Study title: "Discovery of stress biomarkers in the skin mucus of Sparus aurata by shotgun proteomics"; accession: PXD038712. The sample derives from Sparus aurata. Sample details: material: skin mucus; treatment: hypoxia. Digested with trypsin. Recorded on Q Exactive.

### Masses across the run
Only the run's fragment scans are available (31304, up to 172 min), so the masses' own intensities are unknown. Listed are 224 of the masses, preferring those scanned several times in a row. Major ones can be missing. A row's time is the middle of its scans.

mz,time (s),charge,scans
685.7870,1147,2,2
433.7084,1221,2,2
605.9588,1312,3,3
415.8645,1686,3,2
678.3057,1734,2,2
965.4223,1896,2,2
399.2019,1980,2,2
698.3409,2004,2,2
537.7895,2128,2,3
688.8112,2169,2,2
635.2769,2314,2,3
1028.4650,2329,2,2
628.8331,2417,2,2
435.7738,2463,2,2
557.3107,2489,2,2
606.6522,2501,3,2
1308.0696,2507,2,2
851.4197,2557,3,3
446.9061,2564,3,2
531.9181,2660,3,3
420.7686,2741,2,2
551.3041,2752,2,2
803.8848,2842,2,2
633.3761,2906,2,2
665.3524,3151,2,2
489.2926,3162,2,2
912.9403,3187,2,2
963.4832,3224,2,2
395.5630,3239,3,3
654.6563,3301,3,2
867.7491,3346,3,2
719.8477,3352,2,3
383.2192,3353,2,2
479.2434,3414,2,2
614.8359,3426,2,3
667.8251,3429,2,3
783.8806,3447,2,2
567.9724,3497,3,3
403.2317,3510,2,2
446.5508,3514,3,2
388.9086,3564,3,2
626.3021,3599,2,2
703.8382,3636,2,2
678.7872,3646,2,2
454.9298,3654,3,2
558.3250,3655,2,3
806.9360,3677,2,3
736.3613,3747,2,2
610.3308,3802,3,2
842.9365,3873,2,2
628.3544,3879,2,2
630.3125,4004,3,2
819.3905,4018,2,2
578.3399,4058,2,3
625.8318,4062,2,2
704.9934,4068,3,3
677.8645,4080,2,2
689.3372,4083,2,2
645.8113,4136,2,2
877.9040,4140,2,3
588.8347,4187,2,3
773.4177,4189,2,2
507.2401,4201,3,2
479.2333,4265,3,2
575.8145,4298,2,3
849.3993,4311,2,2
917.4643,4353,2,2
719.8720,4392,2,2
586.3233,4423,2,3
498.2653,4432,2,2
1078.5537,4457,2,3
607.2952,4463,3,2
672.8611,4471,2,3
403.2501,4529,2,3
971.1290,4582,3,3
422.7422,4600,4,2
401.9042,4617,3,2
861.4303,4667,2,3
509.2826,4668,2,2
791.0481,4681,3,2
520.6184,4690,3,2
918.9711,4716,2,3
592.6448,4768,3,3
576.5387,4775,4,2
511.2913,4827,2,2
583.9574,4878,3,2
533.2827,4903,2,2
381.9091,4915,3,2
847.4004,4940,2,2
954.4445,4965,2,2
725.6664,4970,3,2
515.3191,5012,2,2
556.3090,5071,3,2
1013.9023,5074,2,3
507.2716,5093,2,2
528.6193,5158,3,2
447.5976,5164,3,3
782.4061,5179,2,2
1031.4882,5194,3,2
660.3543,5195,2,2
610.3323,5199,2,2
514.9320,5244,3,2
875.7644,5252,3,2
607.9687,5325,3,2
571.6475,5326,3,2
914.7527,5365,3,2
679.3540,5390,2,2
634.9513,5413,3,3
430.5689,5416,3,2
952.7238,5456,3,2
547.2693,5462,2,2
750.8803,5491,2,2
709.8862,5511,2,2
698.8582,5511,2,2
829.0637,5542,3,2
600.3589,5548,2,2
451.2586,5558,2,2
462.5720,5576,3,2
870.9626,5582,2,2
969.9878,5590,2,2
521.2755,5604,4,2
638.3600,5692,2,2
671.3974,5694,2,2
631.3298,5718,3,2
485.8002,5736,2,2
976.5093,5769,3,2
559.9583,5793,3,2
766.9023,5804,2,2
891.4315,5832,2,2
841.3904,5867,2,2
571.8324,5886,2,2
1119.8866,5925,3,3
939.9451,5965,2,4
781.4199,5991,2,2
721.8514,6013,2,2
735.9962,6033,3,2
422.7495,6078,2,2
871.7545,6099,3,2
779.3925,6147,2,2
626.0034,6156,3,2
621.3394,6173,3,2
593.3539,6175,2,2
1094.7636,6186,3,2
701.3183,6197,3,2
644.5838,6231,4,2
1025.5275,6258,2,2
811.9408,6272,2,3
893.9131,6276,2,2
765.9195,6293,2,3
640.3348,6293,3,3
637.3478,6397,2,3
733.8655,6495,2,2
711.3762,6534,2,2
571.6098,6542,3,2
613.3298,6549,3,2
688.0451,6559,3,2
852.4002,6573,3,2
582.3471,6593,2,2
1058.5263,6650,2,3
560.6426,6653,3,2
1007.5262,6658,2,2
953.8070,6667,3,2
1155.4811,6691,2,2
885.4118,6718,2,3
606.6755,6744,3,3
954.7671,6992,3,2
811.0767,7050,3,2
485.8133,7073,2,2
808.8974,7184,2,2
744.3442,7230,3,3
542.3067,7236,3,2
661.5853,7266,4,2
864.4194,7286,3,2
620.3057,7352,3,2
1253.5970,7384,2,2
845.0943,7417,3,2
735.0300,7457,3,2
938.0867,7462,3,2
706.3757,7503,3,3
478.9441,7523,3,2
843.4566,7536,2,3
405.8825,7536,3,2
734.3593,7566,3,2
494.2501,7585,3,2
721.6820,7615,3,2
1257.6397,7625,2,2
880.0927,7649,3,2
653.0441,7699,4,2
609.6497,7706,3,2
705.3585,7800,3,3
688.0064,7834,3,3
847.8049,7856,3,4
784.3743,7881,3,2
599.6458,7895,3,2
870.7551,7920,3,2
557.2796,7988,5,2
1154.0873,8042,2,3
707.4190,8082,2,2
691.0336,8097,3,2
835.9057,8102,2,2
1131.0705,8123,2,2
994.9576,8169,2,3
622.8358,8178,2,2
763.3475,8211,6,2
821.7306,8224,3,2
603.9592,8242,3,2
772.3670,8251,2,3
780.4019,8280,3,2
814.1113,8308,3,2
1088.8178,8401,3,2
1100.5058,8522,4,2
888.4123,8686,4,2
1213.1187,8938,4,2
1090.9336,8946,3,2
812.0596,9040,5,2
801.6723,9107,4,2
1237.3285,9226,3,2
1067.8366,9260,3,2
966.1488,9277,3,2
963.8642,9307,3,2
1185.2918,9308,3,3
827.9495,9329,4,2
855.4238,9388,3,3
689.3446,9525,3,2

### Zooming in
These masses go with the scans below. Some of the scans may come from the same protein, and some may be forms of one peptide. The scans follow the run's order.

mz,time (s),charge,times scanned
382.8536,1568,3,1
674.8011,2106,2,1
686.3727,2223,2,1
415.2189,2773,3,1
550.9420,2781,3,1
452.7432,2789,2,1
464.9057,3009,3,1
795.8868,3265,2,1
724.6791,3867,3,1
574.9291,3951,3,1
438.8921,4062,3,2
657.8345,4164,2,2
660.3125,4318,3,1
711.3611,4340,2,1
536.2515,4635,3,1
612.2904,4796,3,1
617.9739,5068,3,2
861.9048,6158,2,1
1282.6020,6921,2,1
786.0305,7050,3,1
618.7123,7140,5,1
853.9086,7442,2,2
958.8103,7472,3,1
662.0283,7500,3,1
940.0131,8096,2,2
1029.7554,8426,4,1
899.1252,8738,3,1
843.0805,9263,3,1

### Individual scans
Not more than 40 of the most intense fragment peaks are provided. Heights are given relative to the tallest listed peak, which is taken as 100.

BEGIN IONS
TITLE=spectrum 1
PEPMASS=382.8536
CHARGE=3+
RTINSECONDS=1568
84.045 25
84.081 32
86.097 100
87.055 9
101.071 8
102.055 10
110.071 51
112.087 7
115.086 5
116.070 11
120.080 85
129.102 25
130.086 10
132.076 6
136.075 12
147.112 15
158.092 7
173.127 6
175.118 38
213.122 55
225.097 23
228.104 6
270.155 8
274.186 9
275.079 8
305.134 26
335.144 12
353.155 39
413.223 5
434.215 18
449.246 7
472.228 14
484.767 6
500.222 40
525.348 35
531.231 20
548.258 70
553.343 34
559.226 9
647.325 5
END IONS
Labelled peaks: y1 = 175.118; y2 = 274.186; y3 = 434.215; y4 = 548.258; y5 = 647.325; b2 = 225.097; b3 = 353.155; b4 = 500.222; y1-NH3 = 158.092; y4-NH3 = 531.231; b3-H2O = 335.144; a4 = 472.228; internal-NC[Carbamidomethyl] = 275.079; immonium Q-NH3 = 84.045; immonium N = 87.055; immonium Q = 101.071; immonium H = 110.071; immonium R-NH3 = 112.087; immonium F = 120.080
Candidate: HSQFVNC[Carbamidomethyl]VR, near certain
Protein: WD repeat domain 1 (WDR1, A0A671UFW9)

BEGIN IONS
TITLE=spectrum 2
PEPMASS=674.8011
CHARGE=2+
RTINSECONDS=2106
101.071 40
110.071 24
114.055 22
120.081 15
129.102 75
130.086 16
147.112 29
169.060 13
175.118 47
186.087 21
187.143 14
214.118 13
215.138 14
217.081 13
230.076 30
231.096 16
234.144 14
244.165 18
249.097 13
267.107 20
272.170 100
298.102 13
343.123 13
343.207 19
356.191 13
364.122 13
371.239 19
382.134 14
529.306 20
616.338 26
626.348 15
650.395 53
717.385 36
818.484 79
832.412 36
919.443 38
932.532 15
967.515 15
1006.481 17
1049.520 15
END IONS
Labelled peaks: y1 = 175.118; y2 = 272.170; y3 = 371.239; y5 = 529.306; y6 = 616.338; y7 = 717.385; y8 = 832.412; y9 = 919.443; y10 = 1006.481; b1 = 114.055; b3 = 343.123
Candidate: [Acetyl]-ADNSSDTSSAVPR, near certain
Protein: Potassium channel tetramerization domain containing 5 (KCTD5, A0A671W5T2)

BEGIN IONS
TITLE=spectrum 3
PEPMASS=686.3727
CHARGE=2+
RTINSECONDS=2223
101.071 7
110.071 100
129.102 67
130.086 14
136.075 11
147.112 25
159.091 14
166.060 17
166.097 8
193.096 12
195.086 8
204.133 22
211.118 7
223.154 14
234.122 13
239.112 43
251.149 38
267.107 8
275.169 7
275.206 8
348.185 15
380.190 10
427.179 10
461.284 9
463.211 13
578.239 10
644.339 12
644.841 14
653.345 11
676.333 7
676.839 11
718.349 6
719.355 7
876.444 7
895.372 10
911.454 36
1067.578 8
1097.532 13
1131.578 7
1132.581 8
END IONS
Labelled peaks: y1 = 147.112; y2 = 275.206; y3 = 461.284; b9 = 911.454; b10 = 1097.532; y1-H2O = 129.102; y1-NH3 = 130.086; immonium W = 159.091
Candidate: TDRAPLAADWKK, very likely
Protein: Phosphatidylinositol transfer protein alpha isoform (PITPNA, A0A671Y585)
Probable co-eluting peptide: LHETAAMAAQHSMVDDGSGK [z=3] - y2 = 204.133; b2 = 251.149; y4 = 348.185; b3 = 380.190; y5 = 463.211; y6 = 578.239; y9 = 895.372

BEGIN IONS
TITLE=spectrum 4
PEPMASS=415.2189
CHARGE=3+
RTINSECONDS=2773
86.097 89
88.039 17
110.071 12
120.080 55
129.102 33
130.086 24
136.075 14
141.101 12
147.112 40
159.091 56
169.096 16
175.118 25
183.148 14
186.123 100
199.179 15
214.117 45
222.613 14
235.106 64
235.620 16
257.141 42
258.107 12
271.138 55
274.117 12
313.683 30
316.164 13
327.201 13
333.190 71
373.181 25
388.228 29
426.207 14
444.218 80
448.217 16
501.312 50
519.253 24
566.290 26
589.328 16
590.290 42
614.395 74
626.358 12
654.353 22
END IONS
Labelled peaks: y1 = 147.112; y2 = 333.190; y3 = 448.217; y4 = 519.253; y5 = 590.290; b3 = 373.181; b4 = 444.218; b4^2+ = 222.613; b5^2+ = 271.138; b6 = 654.353; y1-H2O = 129.102; y1-NH3 = 130.086; y2-NH3 = 316.164; b4-H2O = 426.207; a6 = 626.358; internal-AP-CO = 141.101; internal-AP = 169.096; internal-AAD = 258.107; immonium L/I = 86.097; immonium D = 88.039; immonium W = 159.091
Candidate: TDRAPLAADWK, near certain
Protein: Phosphatidylinositol transfer protein alpha isoform (PITPNA, A0A671Y585)

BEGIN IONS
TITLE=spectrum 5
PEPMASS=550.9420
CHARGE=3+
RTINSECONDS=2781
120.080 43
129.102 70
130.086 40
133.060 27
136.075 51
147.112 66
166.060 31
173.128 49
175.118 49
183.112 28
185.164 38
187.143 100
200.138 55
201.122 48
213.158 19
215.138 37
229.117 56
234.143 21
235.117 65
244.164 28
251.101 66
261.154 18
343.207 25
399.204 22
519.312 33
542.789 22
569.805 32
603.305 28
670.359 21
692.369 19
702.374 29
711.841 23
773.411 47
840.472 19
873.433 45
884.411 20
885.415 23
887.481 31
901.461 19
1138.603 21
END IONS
Labelled peaks: y1 = 147.112; y2 = 234.143; y10 = 1138.603; y10^2+ = 569.805; y1-H2O = 129.102; y1-NH3 = 130.086; a2 = 251.101; immonium Y = 136.075
Candidate: DYPHPIVTHEDISK, toss-up
Protein: Cryptochrome circadian regulator 5 (cry5, A0A671WEH6), if the peptide is right

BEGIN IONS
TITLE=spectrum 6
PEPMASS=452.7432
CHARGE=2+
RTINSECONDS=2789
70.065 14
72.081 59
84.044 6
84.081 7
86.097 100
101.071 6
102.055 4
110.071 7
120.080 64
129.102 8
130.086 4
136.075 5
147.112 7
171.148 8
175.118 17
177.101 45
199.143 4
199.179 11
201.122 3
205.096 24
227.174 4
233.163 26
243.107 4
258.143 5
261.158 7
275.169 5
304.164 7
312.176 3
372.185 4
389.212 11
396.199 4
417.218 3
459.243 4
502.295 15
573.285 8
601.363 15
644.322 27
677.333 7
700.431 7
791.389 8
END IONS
Labelled peaks: y1 = 175.118; y2 = 312.176; y3 = 459.243; y4 = 573.285; y5 = 644.322; y6 = 791.389; y6^2+ = 396.199; b2 = 261.158; a2 = 233.163; immonium L/I = 86.097; immonium H = 110.071; immonium F = 120.080
Candidate: LFANFHR, near certain
Protein: Phosphatidylinositol transfer protein alpha isoform (PITPNA, A0A671Y585)
Probable co-eluting peptide: GFVVINQK [z=2] - y1 = 147.112; b2 = 205.096; y2 = 275.169; b3 = 304.164; y3 = 389.212; y4 = 502.295; y5 = 601.363; y6 = 700.431

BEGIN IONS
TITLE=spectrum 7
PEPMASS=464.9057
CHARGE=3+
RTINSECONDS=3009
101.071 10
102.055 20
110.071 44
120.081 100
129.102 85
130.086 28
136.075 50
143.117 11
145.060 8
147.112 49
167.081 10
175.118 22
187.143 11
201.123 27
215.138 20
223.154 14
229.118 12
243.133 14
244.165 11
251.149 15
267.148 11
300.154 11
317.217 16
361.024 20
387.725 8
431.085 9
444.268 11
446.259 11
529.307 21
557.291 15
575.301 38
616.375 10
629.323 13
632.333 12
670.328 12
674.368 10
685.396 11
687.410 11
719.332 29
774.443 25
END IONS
Labelled peaks: y1 = 147.112; y3 = 317.217; y4 = 446.259; y5 = 575.301; y6 = 674.368; b6 = 719.332; y1-H2O = 129.102; y1-NH3 = 130.086; y5-H2O = 557.291; internal-EGL = 300.154; immonium E = 102.055; immonium F = 120.081
Candidate: KVFDNDVEEGLK, very likely
Protein: Eukaryotic translation initiation factor 2 subunit 2 (EIF2S2, A0A671VTR2)

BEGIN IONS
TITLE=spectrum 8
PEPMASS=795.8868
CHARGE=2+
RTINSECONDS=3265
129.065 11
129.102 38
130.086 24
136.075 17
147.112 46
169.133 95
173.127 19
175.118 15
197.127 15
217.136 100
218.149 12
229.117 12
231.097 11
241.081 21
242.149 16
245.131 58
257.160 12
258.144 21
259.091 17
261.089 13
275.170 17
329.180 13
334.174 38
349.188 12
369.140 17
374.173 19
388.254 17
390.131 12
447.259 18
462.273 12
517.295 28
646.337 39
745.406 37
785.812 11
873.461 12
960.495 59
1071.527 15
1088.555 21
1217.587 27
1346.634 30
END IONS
Labelled peaks: y1 = 147.112; y2 = 275.170; y3 = 388.254; y4 = 517.295; y5 = 646.337; y6 = 745.406; y7 = 873.461; y8 = 960.495; y9 = 1088.555; y10 = 1217.587; y11 = 1346.634; b2 = 245.131; b3 = 374.173; y1-H2O = 129.102; y1-NH3 = 130.086; y2-H2O = 257.160; y2-NH3 = 258.144; y9-NH3 = 1071.527; a2 = 217.136; internal-VE = 229.117; internal-EE-CO = 231.097; internal-EE-H2O = 241.081; internal-LQ = 242.149; internal-EE = 259.091; internal-ME = 261.089; internal-MEE = 390.131
Candidate: LMEEQSQVEELQK, near certain
Protein: Protein Hook homolog 3 (HOOK3, A0A671XCD0)

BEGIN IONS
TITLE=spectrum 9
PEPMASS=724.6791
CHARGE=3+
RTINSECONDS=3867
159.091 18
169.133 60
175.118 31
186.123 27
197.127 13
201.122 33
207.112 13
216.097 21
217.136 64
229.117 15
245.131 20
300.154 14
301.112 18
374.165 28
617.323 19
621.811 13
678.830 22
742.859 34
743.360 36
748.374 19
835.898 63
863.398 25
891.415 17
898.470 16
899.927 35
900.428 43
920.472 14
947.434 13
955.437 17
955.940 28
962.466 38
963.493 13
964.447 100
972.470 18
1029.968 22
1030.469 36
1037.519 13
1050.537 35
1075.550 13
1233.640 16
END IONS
Labelled peaks: y1 = 175.118; y9 = 972.470; y11^2+ = 621.811; y12^2+ = 678.830; y13^2+ = 742.859; y14^2+ = 835.898; y15^2+ = 899.927; y16^2+ = 964.447; y17^2+ = 1029.968; b2 = 245.131; y9-NH3 = 955.437; y15-NH3^2+ = 891.415; y16-NH3^2+ = 955.940; a2 = 217.136; internal-NGE = 301.112; immonium W = 159.091; y13^2+ iso1 = 743.360; y15^2+ iso1 = 900.428; y17^2+ iso1 = 1030.469
Candidate: IMEQWQNNRPALESNGER, near certain
Protein: Spermatogenesis associated 20 (SPATA20, A0A671Y9M6)

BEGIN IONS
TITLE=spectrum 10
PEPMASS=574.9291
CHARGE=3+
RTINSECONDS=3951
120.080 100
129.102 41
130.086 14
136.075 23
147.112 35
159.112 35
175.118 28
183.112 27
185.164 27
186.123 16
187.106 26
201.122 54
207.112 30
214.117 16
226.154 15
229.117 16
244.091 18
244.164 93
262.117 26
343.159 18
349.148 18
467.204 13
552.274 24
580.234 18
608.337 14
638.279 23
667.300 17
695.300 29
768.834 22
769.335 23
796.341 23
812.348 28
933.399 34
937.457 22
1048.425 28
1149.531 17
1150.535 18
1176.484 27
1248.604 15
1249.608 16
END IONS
Labelled peaks: y1 = 175.118; y4 = 552.274; y5 = 667.300; y6 = 796.341; y7 = 933.399; y7^2+ = 467.204; y8 = 1048.425; y9 = 1176.484; y10^2+ = 638.279; y11^2+ = 695.300; y12^2+ = 768.834; y13^2+ = 812.348; b2 = 187.106; y9-NH3^2+ = 580.234; a2 = 159.112; internal-NV-CO = 186.123; internal-NV = 214.117; internal-QD = 244.091; internal-FN = 262.117; internal-VQD = 343.159; internal-SFN = 349.148; immonium F = 120.080; y12^2+ iso1 = 769.335
Candidate: VSFNVQDHEDFTER, near certain
Protein: Thioredoxin, mitochondrial (TXN2, A0A671YHG0)

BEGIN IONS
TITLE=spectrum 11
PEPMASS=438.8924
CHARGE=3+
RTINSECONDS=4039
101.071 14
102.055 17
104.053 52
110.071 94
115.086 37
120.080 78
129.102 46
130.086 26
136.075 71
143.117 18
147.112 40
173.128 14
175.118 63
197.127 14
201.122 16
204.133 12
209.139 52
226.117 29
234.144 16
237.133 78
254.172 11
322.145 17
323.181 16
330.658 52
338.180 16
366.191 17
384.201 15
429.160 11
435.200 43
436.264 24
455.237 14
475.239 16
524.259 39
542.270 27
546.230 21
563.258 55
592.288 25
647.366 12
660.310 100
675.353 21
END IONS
Labelled peaks: y1 = 175.118; y3 = 435.200; y4 = 563.258; y5 = 660.310; y5^2+ = 330.658; b2 = 237.133; b3 = 384.201; b4 = 455.237; b5 = 542.270; y4-NH3 = 546.230; y5-NH3^2+ = 322.145; b3-H2O = 366.191; b5-H2O = 524.259; a2 = 209.139; internal-SL-CO = 173.128; internal-SL = 201.122; internal-PQ = 226.117; immonium Q = 101.071; immonium E = 102.055; immonium M = 104.053; immonium H = 110.071; immonium F = 120.080
Candidate: HVFASLPQMER, near certain
Protein: WD repeat domain 1 (WDR1, A0A671UFW9)

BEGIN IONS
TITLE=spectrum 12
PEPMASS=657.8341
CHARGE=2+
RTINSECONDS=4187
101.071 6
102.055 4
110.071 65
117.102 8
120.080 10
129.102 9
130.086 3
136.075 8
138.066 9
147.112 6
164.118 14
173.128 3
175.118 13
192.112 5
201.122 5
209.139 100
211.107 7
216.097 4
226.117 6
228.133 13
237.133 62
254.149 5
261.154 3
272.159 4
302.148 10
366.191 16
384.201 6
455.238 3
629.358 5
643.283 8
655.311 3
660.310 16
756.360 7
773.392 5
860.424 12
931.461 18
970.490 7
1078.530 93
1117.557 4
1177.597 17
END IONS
Same neutral mass as scan 11, at another charge, but 2 min later. Shared peaks include that scan's b2, b3, b4, y1 and y5.
Labelled peaks: y1 = 175.118; y5 = 660.310; y6 = 773.392; y7 = 860.424; y8 = 931.461; y9 = 1078.530; y10 = 1177.597; b2 = 237.133; b3 = 384.201; b4 = 455.238; y5-NH3 = 643.283; y6-NH3 = 756.360; b3-H2O = 366.191; a2 = 209.139; internal-SL-CO = 173.128; internal-SL = 201.122; internal-PQ = 226.117; internal-ASL-H2O = 254.149; internal-ASL = 272.159; immonium Q = 101.071; immonium E = 102.055; immonium H = 110.071; immonium F = 120.080
Candidate: HVFASLPQMER, near certain
Protein: WD repeat domain 1 (WDR1, A0A671UFW9)

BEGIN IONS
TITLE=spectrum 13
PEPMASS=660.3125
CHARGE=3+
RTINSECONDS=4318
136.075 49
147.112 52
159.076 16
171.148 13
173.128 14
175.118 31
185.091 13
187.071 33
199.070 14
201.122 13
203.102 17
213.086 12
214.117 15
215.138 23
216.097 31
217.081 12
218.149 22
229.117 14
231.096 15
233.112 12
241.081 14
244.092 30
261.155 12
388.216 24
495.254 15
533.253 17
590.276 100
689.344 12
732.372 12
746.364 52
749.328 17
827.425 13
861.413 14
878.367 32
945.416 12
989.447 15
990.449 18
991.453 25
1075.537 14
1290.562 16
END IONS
Labelled peaks: y1 = 147.112; y2 = 218.149; y5 = 533.253; y6 = 590.276; y7 = 689.344; y8 = 746.364; y11 = 989.447; b6 = 732.372; b7 = 861.413; b8 = 990.449; b12 = 1290.562; y2-NH3 = 201.122; internal-GVG = 214.117; internal-EGG = 244.092
Candidate: KPFMLDEEGGEGVGGEEAK, very likely
Protein: Eukaryotic translation initiation factor 2 subunit 2 (EIF2S2, A0A671VTR2)

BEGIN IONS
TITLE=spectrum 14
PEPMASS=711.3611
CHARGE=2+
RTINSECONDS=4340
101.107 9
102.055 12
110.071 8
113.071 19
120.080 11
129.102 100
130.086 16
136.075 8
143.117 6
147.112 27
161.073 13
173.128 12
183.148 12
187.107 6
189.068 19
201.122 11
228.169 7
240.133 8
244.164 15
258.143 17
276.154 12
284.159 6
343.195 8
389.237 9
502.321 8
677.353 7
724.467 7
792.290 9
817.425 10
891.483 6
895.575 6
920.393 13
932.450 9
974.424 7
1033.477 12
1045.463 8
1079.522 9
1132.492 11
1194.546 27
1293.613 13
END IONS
Labelled peaks: y1 = 147.112; y2 = 276.154; y3 = 389.237; y4 = 502.321; y7 = 817.425; y8 = 932.450; y9 = 1079.522; y10 = 1194.546; y11 = 1293.613; b2 = 228.169; b3 = 343.195; b8 = 920.393; b9 = 1033.477; y1-H2O = 129.102; y1-NH3 = 130.086; y2-H2O = 258.143; a1 = 101.107; immonium E = 102.055; immonium F = 120.080
Candidate: KVDFDEGELLEK, near certain
Protein: Eukaryotic translation initiation factor 2 subunit 2 (EIF2S2, A0A671VTR2)

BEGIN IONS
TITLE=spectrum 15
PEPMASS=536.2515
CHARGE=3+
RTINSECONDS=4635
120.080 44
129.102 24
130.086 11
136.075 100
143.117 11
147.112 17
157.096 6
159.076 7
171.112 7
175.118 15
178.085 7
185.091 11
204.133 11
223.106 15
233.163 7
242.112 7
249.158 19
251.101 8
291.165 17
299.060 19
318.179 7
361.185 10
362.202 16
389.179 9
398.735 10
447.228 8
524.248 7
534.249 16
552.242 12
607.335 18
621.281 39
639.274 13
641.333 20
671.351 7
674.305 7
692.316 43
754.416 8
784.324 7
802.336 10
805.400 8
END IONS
Labelled peaks: y1 = 147.112; y2 = 204.133; y3 = 291.165; y4 = 362.202; y6 = 534.249; y7 = 621.281; y8 = 692.316; y9 = 805.400; b2 = 251.101; b6 = 639.274; b7 = 802.336; y1-H2O = 129.102; y1-NH3 = 130.086; y8-H2O = 674.305; b7-H2O = 784.324; a2 = 223.106; internal-SP-CO = 157.096; internal-AS = 159.076; internal-SP = 185.091; internal-PSG = 242.112; internal-PSGF = 389.179; internal-PSGFY = 552.242; immonium F = 120.080; immonium Y = 136.075
Candidate: YSPSGFYIASGDASGK, near certain
Protein: WD repeat domain 1 (WDR1, A0A671UFW9)

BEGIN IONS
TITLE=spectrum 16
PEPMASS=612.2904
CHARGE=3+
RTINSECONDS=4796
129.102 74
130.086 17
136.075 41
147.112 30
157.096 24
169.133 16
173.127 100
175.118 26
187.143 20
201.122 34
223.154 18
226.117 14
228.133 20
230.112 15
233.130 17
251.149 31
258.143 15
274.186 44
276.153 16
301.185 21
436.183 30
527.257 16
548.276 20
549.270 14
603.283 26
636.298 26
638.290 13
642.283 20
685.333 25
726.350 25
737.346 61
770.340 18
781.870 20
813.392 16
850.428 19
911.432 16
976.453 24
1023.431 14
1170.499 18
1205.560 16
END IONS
Labelled peaks: y1 = 147.112; y2 = 276.153; y3 = 436.183; y4 = 549.270; y5 = 636.298; y6 = 737.346; y7 = 850.428; b2 = 251.149; b4 = 527.257; b5 = 642.283; b6 = 770.340; y1-H2O = 129.102; y1-NH3 = 130.086; y2-H2O = 258.143; a2 = 223.154
Candidate: HLFEDQNTLTSIC[Carbamidomethyl]EK, near certain
Protein: Exportin-2 (CSE1L, A0A671U0K0)

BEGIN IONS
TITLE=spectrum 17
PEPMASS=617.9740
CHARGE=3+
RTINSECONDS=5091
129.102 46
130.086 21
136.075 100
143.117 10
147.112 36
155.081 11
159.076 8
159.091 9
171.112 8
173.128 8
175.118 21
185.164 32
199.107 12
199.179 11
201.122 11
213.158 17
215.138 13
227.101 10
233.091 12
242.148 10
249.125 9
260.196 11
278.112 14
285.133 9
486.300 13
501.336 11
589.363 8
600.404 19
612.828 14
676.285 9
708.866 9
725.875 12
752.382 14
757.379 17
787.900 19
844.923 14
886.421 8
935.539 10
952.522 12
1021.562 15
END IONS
Labelled peaks: y1 = 147.112; y2 = 260.196; y12^2+ = 708.866; y13^2+ = 752.382; y14^2+ = 787.900; y15^2+ = 844.923; b2 = 278.112; y1-H2O = 129.102; y1-NH3 = 130.086; immonium Y = 136.075
Candidate: YNASSQRVDELEEALK, very likely
Protein: Protein Hook homolog 3 (HOOK3, A0A671XCD0)

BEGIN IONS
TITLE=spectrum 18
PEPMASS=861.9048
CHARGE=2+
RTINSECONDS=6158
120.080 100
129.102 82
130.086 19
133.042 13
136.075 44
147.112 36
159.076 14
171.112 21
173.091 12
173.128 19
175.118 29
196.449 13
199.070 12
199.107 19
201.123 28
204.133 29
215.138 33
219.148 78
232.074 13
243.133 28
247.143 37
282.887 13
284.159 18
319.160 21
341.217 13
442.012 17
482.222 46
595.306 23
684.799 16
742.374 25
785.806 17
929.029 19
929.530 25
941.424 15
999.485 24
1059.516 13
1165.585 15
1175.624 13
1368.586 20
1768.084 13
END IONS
Labelled peaks: y1 = 147.112; y2 = 204.133; y3 = 319.160; y4 = 482.222; y5 = 595.306; y6 = 742.374; y9 = 1059.516; b2 = 247.143; y1-H2O = 129.102; y1-NH3 = 130.086; a2 = 219.148; internal-VT-CO = 173.128; internal-VT = 201.123; immonium F = 120.080; immonium Y = 136.075
Candidate: FVTSGGDGM[Oxidation]IFIYDGK, near certain
Protein: WD repeat domain 1 (WDR1, A0A671UFW9)

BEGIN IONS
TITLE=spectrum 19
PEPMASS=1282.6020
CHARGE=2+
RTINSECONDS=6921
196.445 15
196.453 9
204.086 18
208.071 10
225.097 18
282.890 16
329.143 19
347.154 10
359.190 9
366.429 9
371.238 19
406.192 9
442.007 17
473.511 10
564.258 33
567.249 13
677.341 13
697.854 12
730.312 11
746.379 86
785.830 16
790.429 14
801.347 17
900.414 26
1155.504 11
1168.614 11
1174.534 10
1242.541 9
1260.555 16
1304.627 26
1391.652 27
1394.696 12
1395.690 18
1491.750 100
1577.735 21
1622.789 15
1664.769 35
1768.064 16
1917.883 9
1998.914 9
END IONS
Labelled peaks: y4 = 406.192; y6 = 564.258; y7 = 677.341; y8 = 790.429; y13 = 1304.627; y14 = 1391.652; y15 = 1577.735; y16 = 1664.769; b2 = 225.097; b6 = 567.249; b7 = 730.312; b8 = 801.347; b9 = 900.414; b12 = 1260.555; b11-H2O = 1155.504; b12-H2O = 1242.541; internal-ISAS = 359.190
Candidate: SHN[Deamidated]GGIYAVSWSPDSSQLISASGDK, very likely
Protein: WD repeat domain 1 (WDR1, A0A671UFW9)

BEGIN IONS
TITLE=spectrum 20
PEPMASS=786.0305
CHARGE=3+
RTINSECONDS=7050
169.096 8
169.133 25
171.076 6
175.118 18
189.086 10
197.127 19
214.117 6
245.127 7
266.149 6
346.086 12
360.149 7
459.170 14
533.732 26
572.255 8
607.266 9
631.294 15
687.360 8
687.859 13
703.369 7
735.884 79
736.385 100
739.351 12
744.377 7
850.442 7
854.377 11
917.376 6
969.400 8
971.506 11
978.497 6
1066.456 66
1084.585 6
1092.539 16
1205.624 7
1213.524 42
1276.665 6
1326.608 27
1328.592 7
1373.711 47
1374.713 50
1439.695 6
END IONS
Labelled peaks: y1 = 175.118; y5 = 739.351; y6 = 854.377; y7 = 969.400; y8 = 1066.456; y8^2+ = 533.732; y9 = 1213.524; y9^2+ = 607.266; y10 = 1326.608; y11 = 1439.695; b2 = 189.086; b4 = 360.149; b9 = 917.376; b2-H2O = 171.076; internal-DDD = 346.086; internal-DDDL = 459.170
Candidate: TSGNVDDDLIIFPDDC[Carbamidomethyl]EFKR, near certain
Protein: ADRM1 26S proteasome ubiquitin receptor (ADRM1, A0A671Z1G5)
Probable co-eluting peptide: VPPAINQFTQALDR [z=2] - b2 = 197.127; y6 = 703.369; y7 = 850.442; y8 = 978.497; y9 = 1092.539; y10 = 1205.624; y11 = 1276.665; y12 = 1373.711

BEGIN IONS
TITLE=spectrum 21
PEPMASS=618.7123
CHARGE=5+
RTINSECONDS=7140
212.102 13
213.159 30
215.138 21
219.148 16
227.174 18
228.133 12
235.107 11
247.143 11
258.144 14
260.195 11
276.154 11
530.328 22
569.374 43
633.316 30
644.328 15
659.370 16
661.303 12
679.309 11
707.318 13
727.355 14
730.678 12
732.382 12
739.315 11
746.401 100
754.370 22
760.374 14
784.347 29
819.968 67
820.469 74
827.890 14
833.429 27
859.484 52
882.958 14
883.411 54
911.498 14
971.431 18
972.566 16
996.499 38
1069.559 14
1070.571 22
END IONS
Labelled peaks: y2 = 276.154; y6 = 633.316; y7 = 732.382; y14^2+ = 644.328; y19^2+ = 882.958; b2 = 247.143; b8 = 833.429; b9 = 996.499; y2-H2O = 258.144; a2 = 219.148
Candidate: VFTLDSLGYEAEVGAIHPGGTTAAVGGKDEK, very likely
Protein: WD repeat domain 1 (WDR1, A0A671UFW9)

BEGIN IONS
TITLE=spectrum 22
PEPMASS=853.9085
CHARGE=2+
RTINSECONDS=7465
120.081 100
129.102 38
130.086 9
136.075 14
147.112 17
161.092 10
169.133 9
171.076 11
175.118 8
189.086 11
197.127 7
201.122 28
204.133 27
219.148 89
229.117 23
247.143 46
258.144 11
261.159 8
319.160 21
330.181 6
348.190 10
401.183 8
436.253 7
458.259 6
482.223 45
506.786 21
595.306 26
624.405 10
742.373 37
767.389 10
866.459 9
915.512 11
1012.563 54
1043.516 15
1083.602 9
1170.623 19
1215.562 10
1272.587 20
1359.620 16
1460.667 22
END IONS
Compared with scan 18, the neutral mass is about 15.99 Da lighter. Shared peaks include that scan's b2, y1, y2, y3, y4, y5 and y6. Moved by the same mass: that scan's y9 to 1043.516.
Labelled peaks: y1 = 147.112; y2 = 204.133; y3 = 319.160; y4 = 482.223; y5 = 595.306; y6 = 742.373; y9 = 1043.516; y11 = 1215.562; y12 = 1272.587; y13 = 1359.620; y14 = 1460.667; b2 = 247.143; b3 = 348.190; y1-H2O = 129.102; y1-NH3 = 130.086; b3-H2O = 330.181; a2 = 219.148; internal-TS-CO = 161.092; internal-TS-H2O = 171.076; internal-TS = 189.086; internal-VT = 201.122; internal-IF = 261.159; immonium F = 120.081; immonium Y = 136.075
Candidate: FVTSGGDGMIFIYDGK, near certain
Protein: WD repeat domain 1 (WDR1, A0A671UFW9)

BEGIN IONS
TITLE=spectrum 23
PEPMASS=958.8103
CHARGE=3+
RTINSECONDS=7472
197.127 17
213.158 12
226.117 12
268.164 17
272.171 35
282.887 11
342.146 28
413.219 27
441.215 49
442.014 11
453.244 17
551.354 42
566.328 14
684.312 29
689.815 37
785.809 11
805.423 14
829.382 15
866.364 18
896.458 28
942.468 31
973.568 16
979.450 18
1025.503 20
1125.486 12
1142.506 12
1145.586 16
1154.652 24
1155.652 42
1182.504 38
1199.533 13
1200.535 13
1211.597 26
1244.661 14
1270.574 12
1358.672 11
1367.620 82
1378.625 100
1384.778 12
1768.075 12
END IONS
Labelled peaks: y8 = 866.364; y9 = 979.450; y10 = 1142.506; y11 = 1199.533; y12 = 1270.574; y13 = 1367.620; y13^2+ = 684.312; b2 = 213.158; b7 = 829.382; b8 = 942.468; y10-NH3 = 1125.486; y11-NH3 = 1182.504; b4-NH3 = 441.215; internal-PAG = 226.117; internal-PVA = 268.164; internal-NQIP = 453.244; internal-PVAANL = 566.328; y11 iso1 = 1200.535
Candidate: VIMNENQIPVAANLPAGYLSC[Carbamidomethyl]QEGASK, very likely
Protein: Dedicator of cytokinesis 9 (DOCK9, A0A671W2J5)

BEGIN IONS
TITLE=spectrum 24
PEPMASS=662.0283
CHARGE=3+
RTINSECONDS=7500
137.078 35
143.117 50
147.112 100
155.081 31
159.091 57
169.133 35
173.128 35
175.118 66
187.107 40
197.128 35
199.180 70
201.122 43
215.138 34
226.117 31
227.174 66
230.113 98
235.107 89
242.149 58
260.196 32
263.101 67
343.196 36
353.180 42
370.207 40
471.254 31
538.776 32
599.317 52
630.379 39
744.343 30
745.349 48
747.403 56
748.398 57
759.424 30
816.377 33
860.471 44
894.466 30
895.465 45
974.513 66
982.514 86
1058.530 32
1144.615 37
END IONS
Labelled peaks: y1 = 147.112; y2 = 260.196; y5 = 630.379; y6 = 759.424; y7 = 860.471; y8 = 974.513; y10 = 1144.615; b2 = 230.113; b3 = 343.196; b4 = 471.254; b5 = 599.317; internal-QLQ = 370.207
Candidate: TQLQQLQGLNTELQELK, near certain
Protein: RUN and FYVE domain containing 1 (RUFY1, A0A671U8R6)

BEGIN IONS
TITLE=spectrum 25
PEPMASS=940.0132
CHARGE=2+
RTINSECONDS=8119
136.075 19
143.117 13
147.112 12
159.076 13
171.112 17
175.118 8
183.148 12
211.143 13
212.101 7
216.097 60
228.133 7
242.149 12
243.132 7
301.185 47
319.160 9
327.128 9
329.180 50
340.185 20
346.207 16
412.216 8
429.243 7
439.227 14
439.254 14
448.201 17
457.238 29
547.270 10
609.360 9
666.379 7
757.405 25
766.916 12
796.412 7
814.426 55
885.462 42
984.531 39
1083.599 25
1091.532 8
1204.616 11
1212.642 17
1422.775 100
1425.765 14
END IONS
Labelled peaks: none
Candidate: unassigned

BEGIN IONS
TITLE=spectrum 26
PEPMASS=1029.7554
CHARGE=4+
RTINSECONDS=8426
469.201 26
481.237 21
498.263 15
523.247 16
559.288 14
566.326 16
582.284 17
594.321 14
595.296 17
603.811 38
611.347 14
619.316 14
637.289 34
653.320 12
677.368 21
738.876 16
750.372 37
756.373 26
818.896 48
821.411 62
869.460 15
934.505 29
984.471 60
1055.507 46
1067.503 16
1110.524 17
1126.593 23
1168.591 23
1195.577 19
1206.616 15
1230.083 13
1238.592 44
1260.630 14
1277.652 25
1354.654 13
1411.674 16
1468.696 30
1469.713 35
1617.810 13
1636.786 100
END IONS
Labelled peaks: none
Candidate: no confident match

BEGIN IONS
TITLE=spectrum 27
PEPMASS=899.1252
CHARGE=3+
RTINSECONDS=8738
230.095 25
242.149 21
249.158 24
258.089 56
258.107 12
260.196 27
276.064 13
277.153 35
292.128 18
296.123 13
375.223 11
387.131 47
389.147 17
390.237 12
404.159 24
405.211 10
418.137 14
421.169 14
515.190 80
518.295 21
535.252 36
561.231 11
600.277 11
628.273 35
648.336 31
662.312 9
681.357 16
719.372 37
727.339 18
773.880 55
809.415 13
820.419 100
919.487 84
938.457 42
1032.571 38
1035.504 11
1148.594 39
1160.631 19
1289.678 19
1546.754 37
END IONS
Labelled peaks: none
Candidate: unknown

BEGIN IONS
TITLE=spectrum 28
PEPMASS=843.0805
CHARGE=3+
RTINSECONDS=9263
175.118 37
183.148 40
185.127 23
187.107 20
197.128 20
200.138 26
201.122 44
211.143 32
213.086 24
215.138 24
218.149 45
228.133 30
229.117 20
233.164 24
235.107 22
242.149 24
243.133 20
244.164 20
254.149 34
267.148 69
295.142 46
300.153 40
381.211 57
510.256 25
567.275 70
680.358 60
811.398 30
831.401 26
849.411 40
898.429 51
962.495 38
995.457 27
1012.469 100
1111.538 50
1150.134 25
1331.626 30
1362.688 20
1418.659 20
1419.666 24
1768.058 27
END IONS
Labelled peaks: y2 = 218.149; y3 = 381.211; y4 = 510.256; y5 = 567.275; y6 = 680.358; y7 = 811.398; y8 = 898.429; y9 = 1012.469; y10 = 1111.538; y12 = 1331.626; y13 = 1418.659; b2 = 295.142; b8 = 849.411; b9 = 962.495; y2-H2O = 200.138; y2-NH3 = 201.122; b8-H2O = 831.401; a2 = 267.148; internal-AI = 185.127; internal-PV = 197.128; internal-FS = 235.107; internal-GPV = 254.149; internal-LGE = 300.153; y13 iso1 = 1419.666
Candidate: FFEGPVTAIFSGYVNSMLGEYAK, near certain
Protein: Exportin-2 (CSE1L, A0A671U0K0)

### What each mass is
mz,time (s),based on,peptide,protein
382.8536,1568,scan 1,HSQFVNC[Carbamidomethyl]VR,WDR1
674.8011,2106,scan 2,[Acetyl]-ADNSSDTSSAVPR,KCTD5
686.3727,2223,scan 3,TDRAPLAADWKK,PITPNA
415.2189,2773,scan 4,TDRAPLAADWK,PITPNA
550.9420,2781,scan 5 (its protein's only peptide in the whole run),DYPHPIVTHEDISK (uncertain),"cry5, if the peptide is right (rests on one peptide)"
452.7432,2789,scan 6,LFANFHR,PITPNA
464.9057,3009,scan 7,KVFDNDVEEGLK,EIF2S2
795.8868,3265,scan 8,LMEEQSQVEELQK,HOOK3
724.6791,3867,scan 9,IMEQWQNNRPALESNGER,SPATA20
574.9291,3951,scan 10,VSFNVQDHEDFTER,TXN2
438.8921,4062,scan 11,HVFASLPQMER,WDR1
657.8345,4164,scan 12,HVFASLPQMER,WDR1
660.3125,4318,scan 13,KPFMLDEEGGEGVGGEEAK,EIF2S2
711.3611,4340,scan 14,KVDFDEGELLEK,EIF2S2
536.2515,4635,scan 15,YSPSGFYIASGDASGK,WDR1
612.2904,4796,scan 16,HLFEDQNTLTSIC[Carbamidomethyl]EK,CSE1L
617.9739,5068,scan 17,YNASSQRVDELEEALK,HOOK3
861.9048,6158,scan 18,FVTSGGDGM[Oxidation]IFIYDGK,WDR1
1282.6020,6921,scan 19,SHN[Deamidated]GGIYAVSWSPDSSQLISASGDK,WDR1
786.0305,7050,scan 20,TSGNVDDDLIIFPDDC[Carbamidomethyl]EFKR,ADRM1
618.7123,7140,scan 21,VFTLDSLGYEAEVGAIHPGGTTAAVGGKDEK,WDR1
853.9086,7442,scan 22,FVTSGGDGMIFIYDGK,WDR1
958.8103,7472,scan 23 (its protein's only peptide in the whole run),VIMNENQIPVAANLPAGYLSC[Carbamidomethyl]QEGASK,DOCK9 (rests on one peptide)
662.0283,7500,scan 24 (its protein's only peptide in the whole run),TQLQQLQGLNTELQELK,RUFY1 (rests on one peptide)
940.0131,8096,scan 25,unlabelled,-
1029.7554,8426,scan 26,unlabelled,-
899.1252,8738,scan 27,unlabelled,-
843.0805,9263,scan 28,FFEGPVTAIFSGYVNSMLGEYAK,CSE1L

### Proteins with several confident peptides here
- Scans 1, 11, 12, 15, 18, 19, 21 and 22: 6 peptides of WD repeat domain 1 (WDR1, A0A671UFW9). These scans cover residues 6-16, 65-80, 187-195, 203-218, 231-255 and 438-468 of its 602 residues.
- Scans 3, 4 and 6: 3 peptides of Phosphatidylinositol transfer protein alpha isoform (PITPNA, A0A671Y585). These scans cover residues 158-169 and 210-216 of its 259 residues.
- Scans 7, 13 and 14: 3 peptides of Eukaryotic translation initiation factor 2 subunit 2 (EIF2S2, A0A671VTR2). These scans cover residues 45-63, 113-124 and 154-165 of its 356 residues.
- Scans 8 and 17: 2 peptides of Protein Hook homolog 3 (HOOK3, A0A671XCD0). These scans cover residues 537-549 and 596-611 of its 742 residues.
- Scans 16 and 28: 2 peptides of Exportin-2 (CSE1L, A0A671U0K0). These scans cover residues 350-364 and 414-436 of its 989 residues.